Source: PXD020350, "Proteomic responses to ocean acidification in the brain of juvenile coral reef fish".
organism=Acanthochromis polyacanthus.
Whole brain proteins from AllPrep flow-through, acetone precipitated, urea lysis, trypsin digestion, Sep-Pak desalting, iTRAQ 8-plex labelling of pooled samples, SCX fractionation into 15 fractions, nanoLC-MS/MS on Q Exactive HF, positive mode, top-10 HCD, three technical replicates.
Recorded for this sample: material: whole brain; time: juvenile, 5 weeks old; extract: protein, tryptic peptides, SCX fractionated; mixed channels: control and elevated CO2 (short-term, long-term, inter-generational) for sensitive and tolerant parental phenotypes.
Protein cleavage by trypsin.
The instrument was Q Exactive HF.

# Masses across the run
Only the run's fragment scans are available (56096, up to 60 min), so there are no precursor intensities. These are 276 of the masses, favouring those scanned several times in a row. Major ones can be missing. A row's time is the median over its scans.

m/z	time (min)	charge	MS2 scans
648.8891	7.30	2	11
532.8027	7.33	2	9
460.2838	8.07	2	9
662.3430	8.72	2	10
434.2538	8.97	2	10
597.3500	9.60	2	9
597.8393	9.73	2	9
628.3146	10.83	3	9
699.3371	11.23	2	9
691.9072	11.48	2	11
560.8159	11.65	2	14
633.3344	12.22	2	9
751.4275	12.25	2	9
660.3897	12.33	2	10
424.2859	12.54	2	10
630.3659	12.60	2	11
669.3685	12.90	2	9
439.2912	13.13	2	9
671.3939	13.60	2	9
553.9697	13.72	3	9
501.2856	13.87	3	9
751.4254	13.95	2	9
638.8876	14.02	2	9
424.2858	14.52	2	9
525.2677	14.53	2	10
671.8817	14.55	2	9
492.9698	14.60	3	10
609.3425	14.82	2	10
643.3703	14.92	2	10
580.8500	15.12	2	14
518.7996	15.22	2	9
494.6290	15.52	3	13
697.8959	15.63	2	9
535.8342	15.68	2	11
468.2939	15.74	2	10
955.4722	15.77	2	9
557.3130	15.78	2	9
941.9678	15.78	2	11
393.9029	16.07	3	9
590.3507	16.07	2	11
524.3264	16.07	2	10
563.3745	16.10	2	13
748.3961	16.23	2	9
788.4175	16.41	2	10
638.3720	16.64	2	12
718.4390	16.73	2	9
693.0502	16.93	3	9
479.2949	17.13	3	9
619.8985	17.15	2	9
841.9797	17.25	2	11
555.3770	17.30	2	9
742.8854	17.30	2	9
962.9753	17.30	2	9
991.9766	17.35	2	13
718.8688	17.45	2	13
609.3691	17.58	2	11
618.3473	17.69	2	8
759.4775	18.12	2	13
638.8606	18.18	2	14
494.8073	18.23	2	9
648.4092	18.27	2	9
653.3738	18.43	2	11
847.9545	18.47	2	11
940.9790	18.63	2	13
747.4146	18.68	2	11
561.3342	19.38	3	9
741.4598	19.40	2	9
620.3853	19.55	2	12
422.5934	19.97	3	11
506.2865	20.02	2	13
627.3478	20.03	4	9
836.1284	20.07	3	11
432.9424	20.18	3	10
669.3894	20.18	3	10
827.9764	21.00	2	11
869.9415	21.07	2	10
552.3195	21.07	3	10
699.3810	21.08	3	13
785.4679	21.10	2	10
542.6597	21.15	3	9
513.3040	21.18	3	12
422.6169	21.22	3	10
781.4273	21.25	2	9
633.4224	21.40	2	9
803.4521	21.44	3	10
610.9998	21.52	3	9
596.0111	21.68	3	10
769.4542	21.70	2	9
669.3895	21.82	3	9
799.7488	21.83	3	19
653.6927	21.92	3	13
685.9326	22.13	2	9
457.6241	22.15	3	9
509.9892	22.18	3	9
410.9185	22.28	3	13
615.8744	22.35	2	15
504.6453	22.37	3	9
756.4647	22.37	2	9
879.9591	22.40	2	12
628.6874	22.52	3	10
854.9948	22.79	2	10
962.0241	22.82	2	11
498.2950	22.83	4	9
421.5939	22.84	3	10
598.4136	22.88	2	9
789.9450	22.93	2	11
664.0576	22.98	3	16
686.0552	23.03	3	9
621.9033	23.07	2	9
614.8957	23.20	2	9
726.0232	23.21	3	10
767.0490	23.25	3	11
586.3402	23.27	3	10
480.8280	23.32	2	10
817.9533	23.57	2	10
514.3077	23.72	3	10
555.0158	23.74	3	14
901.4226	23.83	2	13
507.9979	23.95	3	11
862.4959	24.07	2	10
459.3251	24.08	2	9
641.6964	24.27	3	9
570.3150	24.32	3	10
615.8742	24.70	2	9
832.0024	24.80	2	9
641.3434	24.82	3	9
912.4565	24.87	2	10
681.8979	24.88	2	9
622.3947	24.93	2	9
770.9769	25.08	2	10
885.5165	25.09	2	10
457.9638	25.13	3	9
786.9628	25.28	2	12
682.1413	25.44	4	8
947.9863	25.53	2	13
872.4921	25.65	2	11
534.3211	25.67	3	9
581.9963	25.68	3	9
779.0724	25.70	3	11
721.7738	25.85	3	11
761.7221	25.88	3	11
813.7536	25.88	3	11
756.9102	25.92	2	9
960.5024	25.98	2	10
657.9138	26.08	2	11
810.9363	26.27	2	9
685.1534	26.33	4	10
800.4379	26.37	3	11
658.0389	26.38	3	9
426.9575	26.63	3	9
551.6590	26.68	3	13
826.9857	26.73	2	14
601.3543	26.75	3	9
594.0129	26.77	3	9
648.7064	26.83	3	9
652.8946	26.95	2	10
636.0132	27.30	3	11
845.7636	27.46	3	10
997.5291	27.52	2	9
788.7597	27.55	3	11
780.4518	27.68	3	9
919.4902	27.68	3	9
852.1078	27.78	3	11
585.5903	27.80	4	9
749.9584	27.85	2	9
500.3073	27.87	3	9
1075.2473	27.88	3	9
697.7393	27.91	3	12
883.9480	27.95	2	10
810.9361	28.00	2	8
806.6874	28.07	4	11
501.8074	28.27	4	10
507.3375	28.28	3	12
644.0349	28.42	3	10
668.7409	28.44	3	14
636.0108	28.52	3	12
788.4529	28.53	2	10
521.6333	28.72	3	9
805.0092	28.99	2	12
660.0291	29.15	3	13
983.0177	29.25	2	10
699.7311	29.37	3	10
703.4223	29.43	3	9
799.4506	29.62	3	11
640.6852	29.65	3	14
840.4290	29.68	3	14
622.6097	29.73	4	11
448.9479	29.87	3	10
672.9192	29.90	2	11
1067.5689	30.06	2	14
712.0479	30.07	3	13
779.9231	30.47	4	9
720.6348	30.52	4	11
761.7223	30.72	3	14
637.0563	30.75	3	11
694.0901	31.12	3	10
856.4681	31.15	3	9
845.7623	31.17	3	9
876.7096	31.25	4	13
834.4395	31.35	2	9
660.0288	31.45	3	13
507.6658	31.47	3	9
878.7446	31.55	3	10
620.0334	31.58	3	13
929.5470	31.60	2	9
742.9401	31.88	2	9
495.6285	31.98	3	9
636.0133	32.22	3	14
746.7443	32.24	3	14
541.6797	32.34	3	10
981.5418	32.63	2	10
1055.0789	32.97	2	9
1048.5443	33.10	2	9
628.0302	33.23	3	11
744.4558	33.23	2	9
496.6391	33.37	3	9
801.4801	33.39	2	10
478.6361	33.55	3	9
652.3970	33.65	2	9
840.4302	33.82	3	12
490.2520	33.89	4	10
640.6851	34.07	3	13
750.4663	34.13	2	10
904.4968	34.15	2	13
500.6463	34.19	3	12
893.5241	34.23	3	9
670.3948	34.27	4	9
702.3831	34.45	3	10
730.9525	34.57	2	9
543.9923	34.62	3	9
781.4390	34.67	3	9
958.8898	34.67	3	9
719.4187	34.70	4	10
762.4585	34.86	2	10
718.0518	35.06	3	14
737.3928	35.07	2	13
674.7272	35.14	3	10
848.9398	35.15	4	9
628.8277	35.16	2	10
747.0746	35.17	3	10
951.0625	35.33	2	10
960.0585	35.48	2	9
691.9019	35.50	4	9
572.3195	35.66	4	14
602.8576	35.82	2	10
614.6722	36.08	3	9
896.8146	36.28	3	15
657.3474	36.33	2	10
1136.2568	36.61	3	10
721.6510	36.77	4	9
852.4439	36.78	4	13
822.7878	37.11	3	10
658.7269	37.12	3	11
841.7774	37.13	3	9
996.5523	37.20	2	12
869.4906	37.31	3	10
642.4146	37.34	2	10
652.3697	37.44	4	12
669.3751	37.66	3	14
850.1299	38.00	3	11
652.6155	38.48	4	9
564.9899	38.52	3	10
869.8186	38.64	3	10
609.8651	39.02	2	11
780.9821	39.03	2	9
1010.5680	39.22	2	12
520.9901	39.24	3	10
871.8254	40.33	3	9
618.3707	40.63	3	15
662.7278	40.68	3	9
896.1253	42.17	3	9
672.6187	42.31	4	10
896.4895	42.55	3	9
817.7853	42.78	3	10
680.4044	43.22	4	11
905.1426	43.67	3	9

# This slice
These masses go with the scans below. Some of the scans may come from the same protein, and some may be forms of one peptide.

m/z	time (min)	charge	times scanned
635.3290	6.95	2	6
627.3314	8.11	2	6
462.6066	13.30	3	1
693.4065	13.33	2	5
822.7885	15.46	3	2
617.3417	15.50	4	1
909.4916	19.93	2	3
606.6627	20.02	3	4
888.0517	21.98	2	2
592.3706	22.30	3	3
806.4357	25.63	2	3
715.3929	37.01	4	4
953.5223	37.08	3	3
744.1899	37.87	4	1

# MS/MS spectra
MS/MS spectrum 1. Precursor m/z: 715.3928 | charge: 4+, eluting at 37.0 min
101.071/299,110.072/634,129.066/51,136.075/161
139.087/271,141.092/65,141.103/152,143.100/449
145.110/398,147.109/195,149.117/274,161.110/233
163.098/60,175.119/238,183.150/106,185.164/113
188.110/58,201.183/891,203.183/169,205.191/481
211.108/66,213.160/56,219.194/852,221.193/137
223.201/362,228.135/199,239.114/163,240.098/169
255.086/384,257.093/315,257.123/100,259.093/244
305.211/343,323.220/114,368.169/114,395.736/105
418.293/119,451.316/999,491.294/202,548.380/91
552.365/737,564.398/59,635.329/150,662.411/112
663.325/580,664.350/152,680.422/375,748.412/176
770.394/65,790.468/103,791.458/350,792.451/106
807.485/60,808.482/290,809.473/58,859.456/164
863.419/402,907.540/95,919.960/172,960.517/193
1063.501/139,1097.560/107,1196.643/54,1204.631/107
Fragment ions: 101.071 Imm-Q | 110.072 Imm-H | 305.211 cleaved tag | 395.736 y4-18^2 | 451.316 y1 | 491.294 b1 | 552.365 y2 | 662.411 y3-18 | 680.422 y3 | 770.394 b11^2 | 790.468 y4-18 | 791.458 y4-17 | 808.482 y4 | 859.456 b5 | 863.419 b13^2 | 907.540 y5 | 919.960 b14^2 | 960.517 b6 | 1097.560 b7 | 1196.643 b8 | 1204.631 b19^2
Suggested sequence: (itraq8)-WGDPVTHVLDDGELLVQQTK(itraq8) (99%)
From: Vesicle-fusing ATPase (A0A3Q1GQH4)

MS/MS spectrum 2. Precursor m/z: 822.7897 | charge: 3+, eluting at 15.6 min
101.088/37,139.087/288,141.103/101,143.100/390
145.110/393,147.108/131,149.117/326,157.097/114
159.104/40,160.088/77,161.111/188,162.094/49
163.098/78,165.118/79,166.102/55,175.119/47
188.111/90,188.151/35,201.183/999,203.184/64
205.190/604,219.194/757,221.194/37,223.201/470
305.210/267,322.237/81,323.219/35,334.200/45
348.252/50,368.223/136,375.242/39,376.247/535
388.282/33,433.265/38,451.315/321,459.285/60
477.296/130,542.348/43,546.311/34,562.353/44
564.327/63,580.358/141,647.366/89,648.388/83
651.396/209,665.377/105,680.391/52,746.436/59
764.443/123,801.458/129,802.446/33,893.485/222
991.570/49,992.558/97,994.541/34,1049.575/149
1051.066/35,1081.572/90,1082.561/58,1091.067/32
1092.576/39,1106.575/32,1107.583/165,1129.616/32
Fragment ions: 305.210 cleaved tag | 348.252 a1 | 376.247 b1 | 451.315 y1 | 459.285 b2-18 | 477.296 b2 | 542.348 y4^2 | 546.311 b3-18 | 562.353 y2-18 | 564.327 b3 | 580.358 y2 | 647.366 b4-18 | 648.388 y6-64^2 | 651.396 y3 | 665.377 b4 | 680.391 y6^2 | 746.436 b5-18 | 764.443 b5 | 801.458 precursor-64^3 | 893.485 b6 | 992.558 b7 | 1107.583 b8
Suggested sequence: (itraq8)-ATSTVEVDM(ox)EK(itraq8)AEK(itraq8) (99%)
From: Vesicle-fusing ATPase (A0A3Q1GQH4)

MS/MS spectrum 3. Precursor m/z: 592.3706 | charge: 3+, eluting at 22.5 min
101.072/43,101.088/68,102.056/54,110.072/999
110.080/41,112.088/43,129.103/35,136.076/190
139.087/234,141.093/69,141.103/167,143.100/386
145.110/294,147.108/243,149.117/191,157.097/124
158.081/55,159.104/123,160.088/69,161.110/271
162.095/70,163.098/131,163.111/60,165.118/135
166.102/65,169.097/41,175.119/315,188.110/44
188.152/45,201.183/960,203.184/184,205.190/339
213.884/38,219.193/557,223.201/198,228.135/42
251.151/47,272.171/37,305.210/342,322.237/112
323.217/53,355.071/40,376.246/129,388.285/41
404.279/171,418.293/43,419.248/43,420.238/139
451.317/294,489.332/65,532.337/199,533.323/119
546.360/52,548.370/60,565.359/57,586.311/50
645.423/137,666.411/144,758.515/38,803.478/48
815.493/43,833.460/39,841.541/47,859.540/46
Fragment ions: 101.072 Imm-Q | 110.072 Imm-H | 305.210 cleaved tag | 404.279 b1 | 451.317 y1 | 532.337 b2 | 565.359 y2 | 645.423 b3 | 666.411 y3 | 841.541 b5-18
Suggested sequence: (itraq8)-VQILTIHTNK(itraq8) (99%)
From: Vesicle-fusing ATPase (A0A3Q1GQH4)

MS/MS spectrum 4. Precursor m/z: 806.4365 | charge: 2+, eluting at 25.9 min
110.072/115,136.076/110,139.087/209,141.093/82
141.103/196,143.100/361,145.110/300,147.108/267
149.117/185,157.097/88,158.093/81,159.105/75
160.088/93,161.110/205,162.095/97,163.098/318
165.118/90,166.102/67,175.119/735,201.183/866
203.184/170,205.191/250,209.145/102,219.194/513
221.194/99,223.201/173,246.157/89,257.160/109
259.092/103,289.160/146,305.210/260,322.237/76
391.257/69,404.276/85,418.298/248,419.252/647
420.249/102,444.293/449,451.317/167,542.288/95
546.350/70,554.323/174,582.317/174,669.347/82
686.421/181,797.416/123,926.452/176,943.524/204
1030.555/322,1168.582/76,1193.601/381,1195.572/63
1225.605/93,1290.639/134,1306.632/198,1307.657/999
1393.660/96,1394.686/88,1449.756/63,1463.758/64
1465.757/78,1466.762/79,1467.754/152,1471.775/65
Fragment ions: 136.076 Imm-Y | 158.093 y1-17 | 175.119 y1 | 257.160 y2-17 | 305.210 cleaved tag | 391.257 a1 | 419.252 b1 | 444.293 y4 | 554.323 a2 | 582.317 b2 | 669.347 b3 | 686.421 y6 | 797.416 b5 | 926.452 b6 | 943.524 y9 | 1030.555 y10 | 1168.582 b8 | 1193.601 y11 | 1225.605 b9
Suggested sequence: (itraq8)-NYSGAELEGLVR (99%)
From: Vesicle-fusing ATPase (A0A3Q1GQH4)

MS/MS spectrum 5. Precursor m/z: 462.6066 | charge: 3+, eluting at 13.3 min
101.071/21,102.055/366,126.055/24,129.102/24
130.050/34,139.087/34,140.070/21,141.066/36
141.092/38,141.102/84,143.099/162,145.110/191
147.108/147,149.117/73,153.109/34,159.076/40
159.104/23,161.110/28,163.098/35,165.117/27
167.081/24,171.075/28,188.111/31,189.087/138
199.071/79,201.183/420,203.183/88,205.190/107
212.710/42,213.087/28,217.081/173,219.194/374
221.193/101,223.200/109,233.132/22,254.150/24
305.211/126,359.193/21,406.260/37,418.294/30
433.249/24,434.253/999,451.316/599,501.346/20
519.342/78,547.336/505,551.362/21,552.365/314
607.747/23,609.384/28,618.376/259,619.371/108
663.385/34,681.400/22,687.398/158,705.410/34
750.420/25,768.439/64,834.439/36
Fragment ions: 102.055 Imm-E | 141.066 AS-18 internal | 159.076 AS internal | 189.087 SE-28 internal | 199.071 SE-18 internal | 217.081 SE internal | 305.211 cleaved tag | 406.260 a1 | 434.253 b1 | 451.316 y1 | 519.342 a2 | 547.336 b2 | 552.365 y2 | 618.376 b3 | 663.385 y3-18 | 681.400 y3 | 687.398 b4-18 | 705.410 b4 | 750.420 y4-18 | 768.439 y4 | 834.439 b5
Suggested sequence: (itraq8)-ELASETK(itraq8) (99%)
From: Vesicle-fusing ATPase (A0A3Q1GQH4)

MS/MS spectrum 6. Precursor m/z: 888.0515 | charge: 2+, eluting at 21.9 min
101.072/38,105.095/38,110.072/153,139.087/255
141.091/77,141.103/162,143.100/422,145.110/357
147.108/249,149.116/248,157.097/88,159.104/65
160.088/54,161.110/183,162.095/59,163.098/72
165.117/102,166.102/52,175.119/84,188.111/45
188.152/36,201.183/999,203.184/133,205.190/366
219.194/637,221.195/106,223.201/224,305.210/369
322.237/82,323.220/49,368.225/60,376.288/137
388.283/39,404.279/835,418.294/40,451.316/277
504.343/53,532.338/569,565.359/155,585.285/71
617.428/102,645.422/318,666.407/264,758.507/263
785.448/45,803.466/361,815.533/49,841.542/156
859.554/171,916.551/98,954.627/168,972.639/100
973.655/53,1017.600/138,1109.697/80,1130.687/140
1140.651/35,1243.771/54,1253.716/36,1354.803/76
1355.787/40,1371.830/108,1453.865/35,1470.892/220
Same neutral mass as scan 3, in a different charge state. Recurring here: that scan's b1, b2, b3, y1, y2 and y3.
Fragment ions: 101.072 Imm-Q | 110.072 Imm-H | 305.210 cleaved tag | 376.288 a1 | 404.279 b1 | 451.316 y1 | 504.343 a2 | 532.338 b2 | 565.359 y2 | 617.428 a3 | 645.422 b3 | 666.407 y3 | 758.507 b4 | 785.448 y4-18 | 803.466 y4 | 841.542 b5-18 | 859.554 b5 | 916.551 y5 | 954.627 b6-18 | 972.639 b6 | 1017.600 y6 | 1109.697 b7 | 1130.687 y7 | 1243.771 y8 | 1354.803 y9-17 | 1371.830 y9
Suggested sequence: (itraq8)-VQILTIHTNK(itraq8) (99%)
From: Vesicle-fusing ATPase (A0A3Q1GQH4)

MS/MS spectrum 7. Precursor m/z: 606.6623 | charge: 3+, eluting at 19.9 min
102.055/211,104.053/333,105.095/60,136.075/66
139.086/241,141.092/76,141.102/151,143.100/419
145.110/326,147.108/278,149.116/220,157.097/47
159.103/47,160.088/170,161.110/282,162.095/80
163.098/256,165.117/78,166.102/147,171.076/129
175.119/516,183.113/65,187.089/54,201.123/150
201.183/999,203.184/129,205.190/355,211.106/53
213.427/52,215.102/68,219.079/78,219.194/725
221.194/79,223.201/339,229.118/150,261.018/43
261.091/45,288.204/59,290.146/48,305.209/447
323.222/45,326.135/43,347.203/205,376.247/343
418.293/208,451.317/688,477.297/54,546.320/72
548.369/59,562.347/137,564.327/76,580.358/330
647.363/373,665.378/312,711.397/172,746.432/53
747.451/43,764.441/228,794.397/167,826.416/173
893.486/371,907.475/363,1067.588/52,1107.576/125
Compared with scan 2, the neutral mass is about 648.38 Da lighter. The peaks in common include that scan's b2, b3, b4, b5, b6, b8, y1 and y2.
Fragment ions: 102.055 Imm-E | 104.053 Imm-M | 305.209 cleaved tag | 376.247 b1 | 451.317 y1 | 477.297 b2 | 546.320 b3-18 | 562.347 y2-18 | 564.327 b3 | 580.358 y2 | 647.363 b4-18 | 665.378 b4 | 711.397 y3 | 746.432 b5-18 | 764.441 b5 | 826.416 y4 | 893.486 b6 | 907.475 y5-18 | 1107.576 b8
Suggested sequence: (itraq8)-ATSTVEVDMEK(itraq8) (99%)
From: Vesicle-fusing ATPase (A0A3Q1GQH4)

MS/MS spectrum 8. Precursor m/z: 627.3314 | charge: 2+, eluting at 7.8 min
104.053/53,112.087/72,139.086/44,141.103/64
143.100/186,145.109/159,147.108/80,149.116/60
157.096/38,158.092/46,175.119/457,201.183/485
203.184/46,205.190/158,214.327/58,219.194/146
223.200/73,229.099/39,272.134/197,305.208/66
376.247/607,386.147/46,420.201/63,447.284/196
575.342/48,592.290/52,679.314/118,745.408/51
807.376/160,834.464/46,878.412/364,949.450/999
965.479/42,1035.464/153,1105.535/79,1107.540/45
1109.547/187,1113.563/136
Fragment ions: 104.053 Imm-M | 112.087 Imm-R-17 | 158.092 y1-17 | 175.119 y1 | 272.134 y2-17 | 376.247 b1 | 420.201 y3 | 447.284 b2 | 575.342 b3 | 592.290 y5 | 679.314 y6 | 745.408 b5-18 | 807.376 y7 | 834.464 b6 | 878.412 y8
Suggested sequence: (itraq8)-AAQSTAMNR (99%)
From: Vesicle-fusing ATPase (A0A3Q1GQH4)

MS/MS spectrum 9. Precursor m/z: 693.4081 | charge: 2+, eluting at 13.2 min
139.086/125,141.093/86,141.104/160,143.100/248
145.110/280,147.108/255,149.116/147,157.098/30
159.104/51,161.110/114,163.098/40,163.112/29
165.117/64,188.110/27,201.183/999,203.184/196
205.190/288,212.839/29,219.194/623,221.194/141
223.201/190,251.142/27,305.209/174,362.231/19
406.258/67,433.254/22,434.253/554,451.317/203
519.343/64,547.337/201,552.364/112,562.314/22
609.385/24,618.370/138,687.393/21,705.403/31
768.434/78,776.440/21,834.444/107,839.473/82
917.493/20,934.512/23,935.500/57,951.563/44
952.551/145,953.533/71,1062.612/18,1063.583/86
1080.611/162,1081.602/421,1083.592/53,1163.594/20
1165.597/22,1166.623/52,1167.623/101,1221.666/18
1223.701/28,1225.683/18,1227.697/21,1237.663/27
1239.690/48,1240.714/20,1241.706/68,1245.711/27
The same neutral mass as scan 5, in a different charge state and at about the same time. The peaks in common include that scan's b1, b2, b3, b4, b5, y1, y2 and y4.
Fragment ions: 305.209 cleaved tag | 406.258 a1 | 434.253 b1 | 451.317 y1 | 519.343 a2 | 547.337 b2 | 552.364 y2 | 618.370 b3 | 687.393 b4-18 | 705.403 b4 | 768.434 y4 | 834.444 b5 | 839.473 y5 | 917.493 b6-18 | 935.500 b6 | 952.551 y6
Suggested sequence: (itraq8)-ELASETK(itraq8) (99%)
From: Vesicle-fusing ATPase (A0A3Q1GQH4)

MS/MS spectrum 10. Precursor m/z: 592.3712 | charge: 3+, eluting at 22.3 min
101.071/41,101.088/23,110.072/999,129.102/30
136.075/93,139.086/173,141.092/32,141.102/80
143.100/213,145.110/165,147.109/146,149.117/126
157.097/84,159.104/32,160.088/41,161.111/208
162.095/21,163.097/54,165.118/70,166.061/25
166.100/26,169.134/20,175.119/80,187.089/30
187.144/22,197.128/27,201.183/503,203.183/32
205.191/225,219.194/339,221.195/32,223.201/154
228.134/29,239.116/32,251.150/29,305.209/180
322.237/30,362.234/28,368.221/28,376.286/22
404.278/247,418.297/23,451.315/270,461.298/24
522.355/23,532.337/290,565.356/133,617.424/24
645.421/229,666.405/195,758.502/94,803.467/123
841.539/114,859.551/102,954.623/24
The same precursor as scan 3 and at about the same time. Shared peaks include that scan's b1, b2, b3, y1, y2 and y3.
Fragment ions: 101.071 Imm-Q | 110.072 Imm-H | 251.150 IH internal | 305.209 cleaved tag | 376.286 a1 | 404.278 b1 | 451.315 y1 | 532.337 b2 | 565.356 y2 | 617.424 a3 | 645.421 b3 | 666.405 y3 | 758.502 b4 | 803.467 y4 | 841.539 b5-18 | 859.551 b5 | 954.623 b6-18
Suggested sequence: (itraq8)-VQILTIHTNK(itraq8) (99%)
From: Vesicle-fusing ATPase (A0A3Q1GQH4)

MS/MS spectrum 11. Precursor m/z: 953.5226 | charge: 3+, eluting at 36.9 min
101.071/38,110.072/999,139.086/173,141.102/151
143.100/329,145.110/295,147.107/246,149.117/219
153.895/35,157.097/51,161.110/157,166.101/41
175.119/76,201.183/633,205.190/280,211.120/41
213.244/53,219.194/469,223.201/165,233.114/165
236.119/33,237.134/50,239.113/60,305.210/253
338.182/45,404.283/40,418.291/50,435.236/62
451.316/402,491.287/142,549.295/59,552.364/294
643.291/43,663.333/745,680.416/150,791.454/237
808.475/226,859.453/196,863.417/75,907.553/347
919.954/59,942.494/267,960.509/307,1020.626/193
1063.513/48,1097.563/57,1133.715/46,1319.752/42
Same neutral mass as scan 1, in a different charge state and at about the same time. The peaks in common include scan 1's b7, b13^2, b14^2, y1, y2, y3, y4 and y5.
Fragment ions: 101.071 Imm-Q | 110.072 Imm-H | 237.134 HV internal | 239.113 TH internal | 305.210 cleaved tag | 338.182 VTH internal | 435.236 PVTH internal | 451.316 y1 | 491.287 b1 | 549.295 b7^2 | 552.364 y2 | 663.333 b3 | 680.416 y3 | 791.454 y4-17 | 808.475 y4 | 859.453 b5 | 863.417 b13^2 | 907.553 y5 | 919.954 b14^2 | 942.494 b6-18 | 960.509 b6 | 1020.626 y6 | 1097.563 b7 | 1133.715 y7 | 1319.752 y9
Suggested sequence: (itraq8)-WGDPVTHVLDDGELLVQQTK(itraq8) (99%)
From: Vesicle-fusing ATPase (A0A3Q1GQH4)

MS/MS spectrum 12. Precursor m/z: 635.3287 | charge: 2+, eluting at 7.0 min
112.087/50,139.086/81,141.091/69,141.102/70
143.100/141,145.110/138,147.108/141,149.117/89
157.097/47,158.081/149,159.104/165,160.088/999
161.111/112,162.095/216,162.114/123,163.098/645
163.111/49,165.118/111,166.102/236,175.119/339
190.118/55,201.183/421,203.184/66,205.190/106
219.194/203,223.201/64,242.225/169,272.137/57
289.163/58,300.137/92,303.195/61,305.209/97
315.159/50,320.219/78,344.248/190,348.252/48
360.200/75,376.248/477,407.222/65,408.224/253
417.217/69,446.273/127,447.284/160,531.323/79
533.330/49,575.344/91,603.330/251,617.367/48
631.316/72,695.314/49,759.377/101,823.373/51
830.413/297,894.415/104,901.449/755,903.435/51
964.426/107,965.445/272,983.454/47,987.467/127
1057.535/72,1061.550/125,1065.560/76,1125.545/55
Relative to scan 8, this peptide measures about 15.99 Da heavier. The peaks in common include that scan's b1, b2, b3 and y1. Shifted by that mass: that scan's y6 to 695.314, y7 to 823.373, y8 to 894.415.
Fragment ions: 112.087 Imm-R-17 | 175.119 y1 | 272.137 y2-17 | 289.163 y2 | 348.252 a1 | 376.248 b1 | 447.284 b2 | 575.344 b3 | 603.330 precursor-64^2 | 631.316 y6-64 | 695.314 y6 | 759.377 y7-64 | 823.373 y7 | 830.413 y8-64 | 894.415 y8
Suggested sequence: (itraq8)-AAQSTAM(ox)NR (90%)
From: Vesicle-fusing ATPase (A0A3Q1GQH4)

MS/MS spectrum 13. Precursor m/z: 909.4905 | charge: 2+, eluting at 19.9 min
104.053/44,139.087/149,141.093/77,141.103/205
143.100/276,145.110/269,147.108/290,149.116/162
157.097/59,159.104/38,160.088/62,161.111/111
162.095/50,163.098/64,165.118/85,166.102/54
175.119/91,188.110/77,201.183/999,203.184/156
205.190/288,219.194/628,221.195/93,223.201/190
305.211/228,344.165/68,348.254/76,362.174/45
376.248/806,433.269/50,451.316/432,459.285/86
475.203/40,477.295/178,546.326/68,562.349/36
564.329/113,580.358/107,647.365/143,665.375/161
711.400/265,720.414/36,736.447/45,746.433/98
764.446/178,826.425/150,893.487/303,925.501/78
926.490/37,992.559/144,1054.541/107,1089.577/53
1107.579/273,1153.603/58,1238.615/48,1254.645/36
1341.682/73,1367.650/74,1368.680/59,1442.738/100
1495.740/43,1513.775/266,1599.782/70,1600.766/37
Same neutral mass as scan 7, at another charge and at about the same time. The peaks in common include that scan's b4, b5, b6, b8, y1, y2, y3 and y4.
Fragment ions: 104.053 Imm-M | 305.211 cleaved tag | 348.254 a1 | 376.248 b1 | 451.316 y1 | 459.285 b2-18 | 477.295 b2 | 562.349 y2-18 | 564.329 b3 | 580.358 y2 | 647.365 b4-18 | 665.375 b4 | 711.400 y3 | 736.447 a5 | 746.433 b5-18 | 764.446 b5 | 826.425 y4 | 893.487 b6 | 925.501 y5 | 992.559 b7 | 1054.541 y6 | 1089.577 b8-18 | 1107.579 b8 | 1153.603 y7 | 1238.615 b9 | 1254.645 y8 | 1341.682 y9 | 1367.650 b10 | 1442.738 y10
Suggested sequence: (itraq8)-ATSTVEVDMEK(itraq8) (99%)
From: Vesicle-fusing ATPase (A0A3Q1GQH4)

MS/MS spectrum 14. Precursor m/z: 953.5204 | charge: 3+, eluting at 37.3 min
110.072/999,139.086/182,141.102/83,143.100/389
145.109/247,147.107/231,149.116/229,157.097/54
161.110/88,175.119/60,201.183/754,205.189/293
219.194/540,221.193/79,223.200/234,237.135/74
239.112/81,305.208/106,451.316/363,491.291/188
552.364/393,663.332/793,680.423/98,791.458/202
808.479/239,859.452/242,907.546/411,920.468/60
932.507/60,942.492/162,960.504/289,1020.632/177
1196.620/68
The same neutral mass as scan 1, at another charge and at about the same time. Recurring here: that scan's b5, b6, b8, y1, y2, y3, y4 and y5.
Fragment ions: 110.072 Imm-H | 237.135 HV internal | 239.112 TH internal | 451.316 y1 | 491.291 b1 | 552.364 y2 | 663.332 b3 | 680.423 y3 | 791.458 y4-17 | 808.479 y4 | 859.452 b5 | 907.546 y5 | 932.507 a6 | 942.492 b6-18 | 960.504 b6 | 1020.632 y6 | 1196.620 b8
Suggested sequence: (itraq8)-WGDPVTHVLDDGELLVQQTK(itraq8) (99%)
From: Vesicle-fusing ATPase (A0A3Q1GQH4)

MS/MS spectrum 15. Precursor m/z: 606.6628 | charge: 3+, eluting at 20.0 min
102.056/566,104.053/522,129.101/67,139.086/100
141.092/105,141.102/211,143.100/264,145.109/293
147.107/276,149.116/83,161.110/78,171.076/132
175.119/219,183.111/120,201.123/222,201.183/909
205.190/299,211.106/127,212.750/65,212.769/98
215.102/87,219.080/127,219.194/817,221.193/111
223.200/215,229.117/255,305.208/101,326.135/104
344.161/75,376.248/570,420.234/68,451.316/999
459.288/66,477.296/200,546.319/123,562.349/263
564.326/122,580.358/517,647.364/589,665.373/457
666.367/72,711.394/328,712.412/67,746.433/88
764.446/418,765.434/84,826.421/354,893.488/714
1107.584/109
The same neutral mass as scan 13, at another charge and at about the same time. Shared peaks include that scan's b4, b5, b6, b8, y1, y2, y3 and y4.
Fragment ions: 102.056 Imm-E | 104.053 Imm-M | 183.111 TV-18 internal | 201.123 TV internal | 211.106 VE-18 internal | 215.102 VD internal | 229.117 VE internal | 376.248 b1 | 451.316 y1 | 459.288 b2-18 | 477.296 b2 | 546.319 b3-18 | 562.349 y2-18 | 564.326 b3 | 580.358 y2 | 647.364 b4-18 | 665.373 b4 | 711.394 y3 | 746.433 b5-18 | 764.446 b5 | 826.421 y4 | 893.488 b6 | 1107.584 b8
Suggested sequence: (itraq8)-ATSTVEVDMEK(itraq8) (99%)
From: Vesicle-fusing ATPase (A0A3Q1GQH4)

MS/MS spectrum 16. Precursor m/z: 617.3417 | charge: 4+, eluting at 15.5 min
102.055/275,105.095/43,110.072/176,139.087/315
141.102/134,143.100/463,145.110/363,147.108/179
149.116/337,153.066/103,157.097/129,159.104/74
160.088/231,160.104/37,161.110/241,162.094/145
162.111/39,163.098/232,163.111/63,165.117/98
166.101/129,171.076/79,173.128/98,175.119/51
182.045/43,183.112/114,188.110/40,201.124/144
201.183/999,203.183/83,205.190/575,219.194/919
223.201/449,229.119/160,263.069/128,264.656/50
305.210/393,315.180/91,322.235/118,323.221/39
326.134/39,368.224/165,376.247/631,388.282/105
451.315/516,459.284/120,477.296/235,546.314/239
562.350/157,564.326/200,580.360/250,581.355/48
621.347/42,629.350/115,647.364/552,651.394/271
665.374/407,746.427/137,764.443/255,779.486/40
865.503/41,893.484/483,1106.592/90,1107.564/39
The same neutral mass as scan 2, in a different charge state and at about the same time. Recurring here: scan 2's b2, b3, b4, b5, b6, y1, y2 and y3.
Fragment ions: 102.055 Imm-E | 305.210 cleaved tag | 376.247 b1 | 451.315 y1 | 459.284 b2-18 | 477.296 b2 | 546.314 b3-18 | 562.350 y2-18 | 564.326 b3 | 580.360 y2 | 647.364 b4-18 | 651.394 y3 | 665.374 b4 | 746.427 b5-18 | 764.443 b5 | 893.484 b6
Suggested sequence: (itraq8)-ATSTVEVDM(ox)EK(itraq8)AEK(itraq8) (99%)
From: Vesicle-fusing ATPase (A0A3Q1GQH4)

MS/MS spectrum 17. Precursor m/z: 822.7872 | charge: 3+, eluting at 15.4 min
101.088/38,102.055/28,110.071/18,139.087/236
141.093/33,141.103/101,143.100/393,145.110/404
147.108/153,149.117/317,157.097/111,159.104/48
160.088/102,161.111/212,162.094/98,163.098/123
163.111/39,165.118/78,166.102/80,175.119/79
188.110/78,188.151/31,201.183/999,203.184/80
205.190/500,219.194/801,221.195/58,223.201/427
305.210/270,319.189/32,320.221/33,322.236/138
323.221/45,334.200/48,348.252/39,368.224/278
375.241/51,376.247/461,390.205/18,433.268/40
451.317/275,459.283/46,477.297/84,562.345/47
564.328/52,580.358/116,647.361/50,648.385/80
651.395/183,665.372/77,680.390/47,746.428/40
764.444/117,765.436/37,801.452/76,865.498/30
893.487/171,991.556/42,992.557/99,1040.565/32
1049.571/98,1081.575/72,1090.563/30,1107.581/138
The same neutral mass as scan 16, in a different charge state and at about the same time. The peaks in common include scan 16's b2, b3, b4, b5, b6, y1, y2 and y3.
Fragment ions: 102.055 Imm-E | 305.210 cleaved tag | 348.252 a1 | 376.247 b1 | 451.317 y1 | 459.283 b2-18 | 477.297 b2 | 562.345 y2-18 | 564.328 b3 | 580.358 y2 | 647.361 b4-18 | 651.395 y3 | 665.372 b4 | 680.390 y6^2 | 746.428 b5-18 | 764.444 b5 | 801.452 precursor-64^3 | 893.487 b6 | 992.557 b7 | 1107.581 b8
Suggested sequence: (itraq8)-ATSTVEVDM(ox)EK(itraq8)AEK(itraq8) (99%)
From: Vesicle-fusing ATPase (A0A3Q1GQH4)

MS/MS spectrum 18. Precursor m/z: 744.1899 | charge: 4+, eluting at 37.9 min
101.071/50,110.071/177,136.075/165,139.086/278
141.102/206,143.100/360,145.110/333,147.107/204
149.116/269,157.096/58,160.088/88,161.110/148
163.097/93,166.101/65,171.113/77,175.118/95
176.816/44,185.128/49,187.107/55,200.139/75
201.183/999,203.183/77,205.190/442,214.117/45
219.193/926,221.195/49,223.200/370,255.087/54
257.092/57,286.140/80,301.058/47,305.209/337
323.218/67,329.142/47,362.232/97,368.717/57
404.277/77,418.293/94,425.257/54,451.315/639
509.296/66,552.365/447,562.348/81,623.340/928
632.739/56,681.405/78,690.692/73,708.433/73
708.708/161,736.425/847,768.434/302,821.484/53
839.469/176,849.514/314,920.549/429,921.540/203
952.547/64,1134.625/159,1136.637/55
Compared with scan 9, the neutral mass is about 1587.93 Da heavier. Recurring here: that scan's y1, y2, y4, y5 and y6.
Fragment ions: 286.140 AVD internal | 305.209 cleaved tag | 329.142 DVN internal | 362.232 b1 | 451.315 y1 | 509.296 b2 | 552.365 y2 | 623.340 b3 | 681.405 y3 | 708.433 a4 | 736.425 b4 | 768.434 y4 | 839.469 y5 | 849.514 b5 | 920.549 b6 | 952.547 y6 | 1134.625 b8
Suggested sequence: (itraq8)-GFNLLAVDVNIK(itraq8)ELASETK(itraq8) (99%)
From: Vesicle-fusing ATPase (A0A3Q1GQH4)

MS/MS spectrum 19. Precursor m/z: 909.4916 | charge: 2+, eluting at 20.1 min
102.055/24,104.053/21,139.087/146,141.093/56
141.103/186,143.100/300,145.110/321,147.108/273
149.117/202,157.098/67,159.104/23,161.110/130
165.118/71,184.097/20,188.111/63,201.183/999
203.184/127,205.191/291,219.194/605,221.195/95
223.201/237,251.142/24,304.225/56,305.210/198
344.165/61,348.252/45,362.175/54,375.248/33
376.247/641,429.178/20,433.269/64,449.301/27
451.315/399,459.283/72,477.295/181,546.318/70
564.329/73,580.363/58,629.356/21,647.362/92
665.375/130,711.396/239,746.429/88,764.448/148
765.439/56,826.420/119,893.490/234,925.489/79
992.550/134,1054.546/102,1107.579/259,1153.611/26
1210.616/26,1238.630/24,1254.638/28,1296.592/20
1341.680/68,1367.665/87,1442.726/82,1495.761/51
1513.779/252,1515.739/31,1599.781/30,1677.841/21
The same neutral mass as scan 15, in a different charge state and at about the same time. The peaks in common include that scan's b4, b5, b6, b8, y1, y2, y3 and y4.
Fragment ions: 102.055 Imm-E | 104.053 Imm-M | 305.210 cleaved tag | 348.252 a1 | 376.247 b1 | 449.301 a2 | 451.315 y1 | 459.283 b2-18 | 477.295 b2 | 546.318 b3-18 | 564.329 b3 | 580.363 y2 | 647.362 b4-18 | 665.375 b4 | 711.396 y3 | 746.429 b5-18 | 764.448 b5 | 826.420 y4 | 893.490 b6 | 925.489 y5 | 992.550 b7 | 1054.546 y6 | 1107.579 b8 | 1153.611 y7 | 1210.616 a9 | 1238.630 b9 | 1254.638 y8 | 1341.680 y9 | 1367.665 b10 | 1442.726 y10
Suggested sequence: (itraq8)-ATSTVEVDMEK(itraq8) (99%)
From: Vesicle-fusing ATPase (A0A3Q1GQH4)

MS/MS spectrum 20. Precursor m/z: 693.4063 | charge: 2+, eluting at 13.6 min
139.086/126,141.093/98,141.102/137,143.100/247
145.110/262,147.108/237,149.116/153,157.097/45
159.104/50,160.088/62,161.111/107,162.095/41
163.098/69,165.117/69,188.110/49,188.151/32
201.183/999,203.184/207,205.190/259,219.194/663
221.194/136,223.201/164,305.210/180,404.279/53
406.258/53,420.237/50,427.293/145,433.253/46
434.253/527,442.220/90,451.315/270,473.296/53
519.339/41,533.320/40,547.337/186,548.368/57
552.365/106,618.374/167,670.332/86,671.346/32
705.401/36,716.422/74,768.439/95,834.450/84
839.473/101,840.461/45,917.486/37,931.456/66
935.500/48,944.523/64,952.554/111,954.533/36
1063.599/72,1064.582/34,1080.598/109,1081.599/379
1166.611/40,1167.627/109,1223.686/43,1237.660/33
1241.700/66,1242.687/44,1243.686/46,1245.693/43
The same neutral mass as scan 5, in a different charge state and at about the same time. The peaks in common include that scan's b1, b2, b3, b4, b5, y1, y2 and y4.
Fragment ions: 305.210 cleaved tag | 406.258 a1 | 420.237 y5^2 | 434.253 b1 | 451.315 y1 | 519.339 a2 | 547.337 b2 | 552.365 y2 | 618.374 b3 | 705.401 b4 | 768.439 y4 | 834.450 b5 | 839.473 y5 | 917.486 b6-18 | 935.500 b6 | 952.554 y6
Suggested sequence: (itraq8)-ELASETK(itraq8) (99%)
From: Vesicle-fusing ATPase (A0A3Q1GQH4)

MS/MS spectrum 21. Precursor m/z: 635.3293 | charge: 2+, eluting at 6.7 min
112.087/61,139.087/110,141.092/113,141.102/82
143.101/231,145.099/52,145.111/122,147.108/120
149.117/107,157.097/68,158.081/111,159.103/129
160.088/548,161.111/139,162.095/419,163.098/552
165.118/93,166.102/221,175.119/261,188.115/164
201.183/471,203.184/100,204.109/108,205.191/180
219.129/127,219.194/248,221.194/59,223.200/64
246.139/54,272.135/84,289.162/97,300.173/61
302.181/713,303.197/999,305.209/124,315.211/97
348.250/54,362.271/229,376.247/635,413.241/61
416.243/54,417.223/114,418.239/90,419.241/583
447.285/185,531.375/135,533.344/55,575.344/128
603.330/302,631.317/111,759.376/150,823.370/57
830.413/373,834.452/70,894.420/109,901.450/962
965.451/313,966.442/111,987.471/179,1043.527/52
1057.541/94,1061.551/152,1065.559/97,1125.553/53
Same precursor as scan 12 and at about the same time. Recurring here: that scan's b1, b2, b3, y1, y2, y7 and y8.
Fragment ions: 112.087 Imm-R-17 | 175.119 y1 | 272.135 y2-17 | 289.162 y2 | 305.209 cleaved tag | 348.250 a1 | 376.247 b1 | 447.285 b2 | 575.344 b3 | 603.330 precursor-64^2 | 631.317 y6-64 | 759.376 y7-64 | 823.370 y7 | 830.413 y8-64 | 834.452 b6 | 894.420 y8
Suggested sequence: (itraq8)-AAQSTAM(ox)NR (90%)
From: Vesicle-fusing ATPase (A0A3Q1GQH4)

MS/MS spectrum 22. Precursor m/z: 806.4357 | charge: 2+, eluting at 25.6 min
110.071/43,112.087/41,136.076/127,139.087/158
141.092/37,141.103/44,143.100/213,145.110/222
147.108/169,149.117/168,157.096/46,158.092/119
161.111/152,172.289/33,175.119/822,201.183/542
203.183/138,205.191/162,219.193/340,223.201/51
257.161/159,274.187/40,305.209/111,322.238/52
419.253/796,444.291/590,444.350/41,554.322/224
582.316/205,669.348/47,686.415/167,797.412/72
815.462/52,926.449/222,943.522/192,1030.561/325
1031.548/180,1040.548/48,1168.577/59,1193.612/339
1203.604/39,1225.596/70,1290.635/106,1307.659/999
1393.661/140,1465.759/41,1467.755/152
Same precursor as scan 4 and at about the same time. Recurring here: scan 4's b8, b9, y1, y4, y6, y9, y10 and y11.
Fragment ions: 112.087 Imm-R-17 | 136.076 Imm-Y | 158.092 y1-17 | 175.119 y1 | 257.161 y2-17 | 274.187 y2 | 419.253 b1 | 444.291 y4 | 554.322 a2 | 582.316 b2 | 669.348 b3 | 686.415 y6 | 797.412 b5 | 815.462 y7 | 926.449 b6 | 943.522 y9 | 1030.561 y10 | 1168.577 b8 | 1193.612 y11 | 1225.596 b9
Suggested sequence: (itraq8)-NYSGAELEGLVR (99%)
From: Vesicle-fusing ATPase (A0A3Q1GQH4)

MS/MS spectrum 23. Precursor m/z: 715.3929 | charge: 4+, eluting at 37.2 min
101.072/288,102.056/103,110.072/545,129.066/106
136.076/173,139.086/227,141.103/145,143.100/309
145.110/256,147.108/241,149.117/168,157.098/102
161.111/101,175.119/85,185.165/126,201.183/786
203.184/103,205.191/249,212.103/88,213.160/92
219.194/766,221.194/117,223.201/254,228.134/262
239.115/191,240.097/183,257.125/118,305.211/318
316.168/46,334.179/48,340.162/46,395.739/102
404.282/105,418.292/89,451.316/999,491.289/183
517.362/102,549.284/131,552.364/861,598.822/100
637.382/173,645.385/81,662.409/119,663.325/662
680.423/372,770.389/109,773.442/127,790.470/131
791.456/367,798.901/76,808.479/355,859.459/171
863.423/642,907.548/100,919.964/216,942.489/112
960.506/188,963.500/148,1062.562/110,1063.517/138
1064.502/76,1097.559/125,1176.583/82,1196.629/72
The same precursor as scan 1 and at about the same time. The peaks in common include scan 1's b11^2, b13^2, b14^2, y1, y2, y3, y4 and y5.
Fragment ions: 101.072 Imm-Q | 102.056 Imm-E | 110.072 Imm-H | 185.165 VL-28 internal | 213.160 VL internal | 228.134 VQ internal | 239.115 TH internal | 257.125 QQ internal | 305.211 cleaved tag | 395.739 y4-18^2 | 451.316 y1 | 491.289 b1 | 549.284 b7^2 | 552.364 y2 | 598.822 b8^2 | 662.409 y3-18 | 680.423 y3 | 770.389 b11^2 | 790.470 y4-18 | 791.456 y4-17 | 798.901 b12^2 | 808.479 y4 | 859.459 b5 | 863.423 b13^2 | 907.548 y5 | 919.964 b14^2 | 942.489 b6-18 | 960.506 b6 | 1097.559 b7 | 1196.629 b8
Suggested sequence: (itraq8)-WGDPVTHVLDDGELLVQQTK(itraq8) (99%)
From: Vesicle-fusing ATPase (A0A3Q1GQH4)

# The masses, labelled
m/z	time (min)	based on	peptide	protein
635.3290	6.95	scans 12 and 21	(itraq8)-AAQSTAM(ox)NR	Vesicle-fusing ATPase (A0A3Q1GQH4)
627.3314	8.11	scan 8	(itraq8)-AAQSTAMNR	Vesicle-fusing ATPase (A0A3Q1GQH4)
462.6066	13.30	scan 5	(itraq8)-ELASETK(itraq8)	Vesicle-fusing ATPase (A0A3Q1GQH4)
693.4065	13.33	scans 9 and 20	(itraq8)-ELASETK(itraq8)	Vesicle-fusing ATPase (A0A3Q1GQH4)
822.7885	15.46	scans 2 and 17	(itraq8)-ATSTVEVDM(ox)EK(itraq8)AEK(itraq8)	Vesicle-fusing ATPase (A0A3Q1GQH4)
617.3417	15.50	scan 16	(itraq8)-ATSTVEVDM(ox)EK(itraq8)AEK(itraq8)	Vesicle-fusing ATPase (A0A3Q1GQH4)
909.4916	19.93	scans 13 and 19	(itraq8)-ATSTVEVDMEK(itraq8)	Vesicle-fusing ATPase (A0A3Q1GQH4)
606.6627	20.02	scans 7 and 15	(itraq8)-ATSTVEVDMEK(itraq8)	Vesicle-fusing ATPase (A0A3Q1GQH4)
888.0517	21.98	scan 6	(itraq8)-VQILTIHTNK(itraq8)	Vesicle-fusing ATPase (A0A3Q1GQH4)
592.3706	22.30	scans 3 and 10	(itraq8)-VQILTIHTNK(itraq8)	Vesicle-fusing ATPase (A0A3Q1GQH4)
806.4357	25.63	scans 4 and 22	(itraq8)-NYSGAELEGLVR	Vesicle-fusing ATPase (A0A3Q1GQH4)
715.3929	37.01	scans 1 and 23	(itraq8)-WGDPVTHVLDDGELLVQQTK(itraq8)	Vesicle-fusing ATPase (A0A3Q1GQH4)
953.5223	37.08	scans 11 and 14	(itraq8)-WGDPVTHVLDDGELLVQQTK(itraq8)	Vesicle-fusing ATPase (A0A3Q1GQH4)
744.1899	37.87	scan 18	(itraq8)-GFNLLAVDVNIK(itraq8)ELASETK(itraq8)	Vesicle-fusing ATPase (A0A3Q1GQH4)

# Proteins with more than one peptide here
- Scans 1, 2, 3, 4, 5, 6, 7, 8, 9, 10, 11, 12, 13, 14, 15, 16, 17, 18, 19, 20, 21, 22 and 23: 8 peptides of Vesicle-fusing ATPase (A0A3Q1GQH4). These scans cover residues 410-419, 422-461, 465-478 and 516-535 of its 750 residues.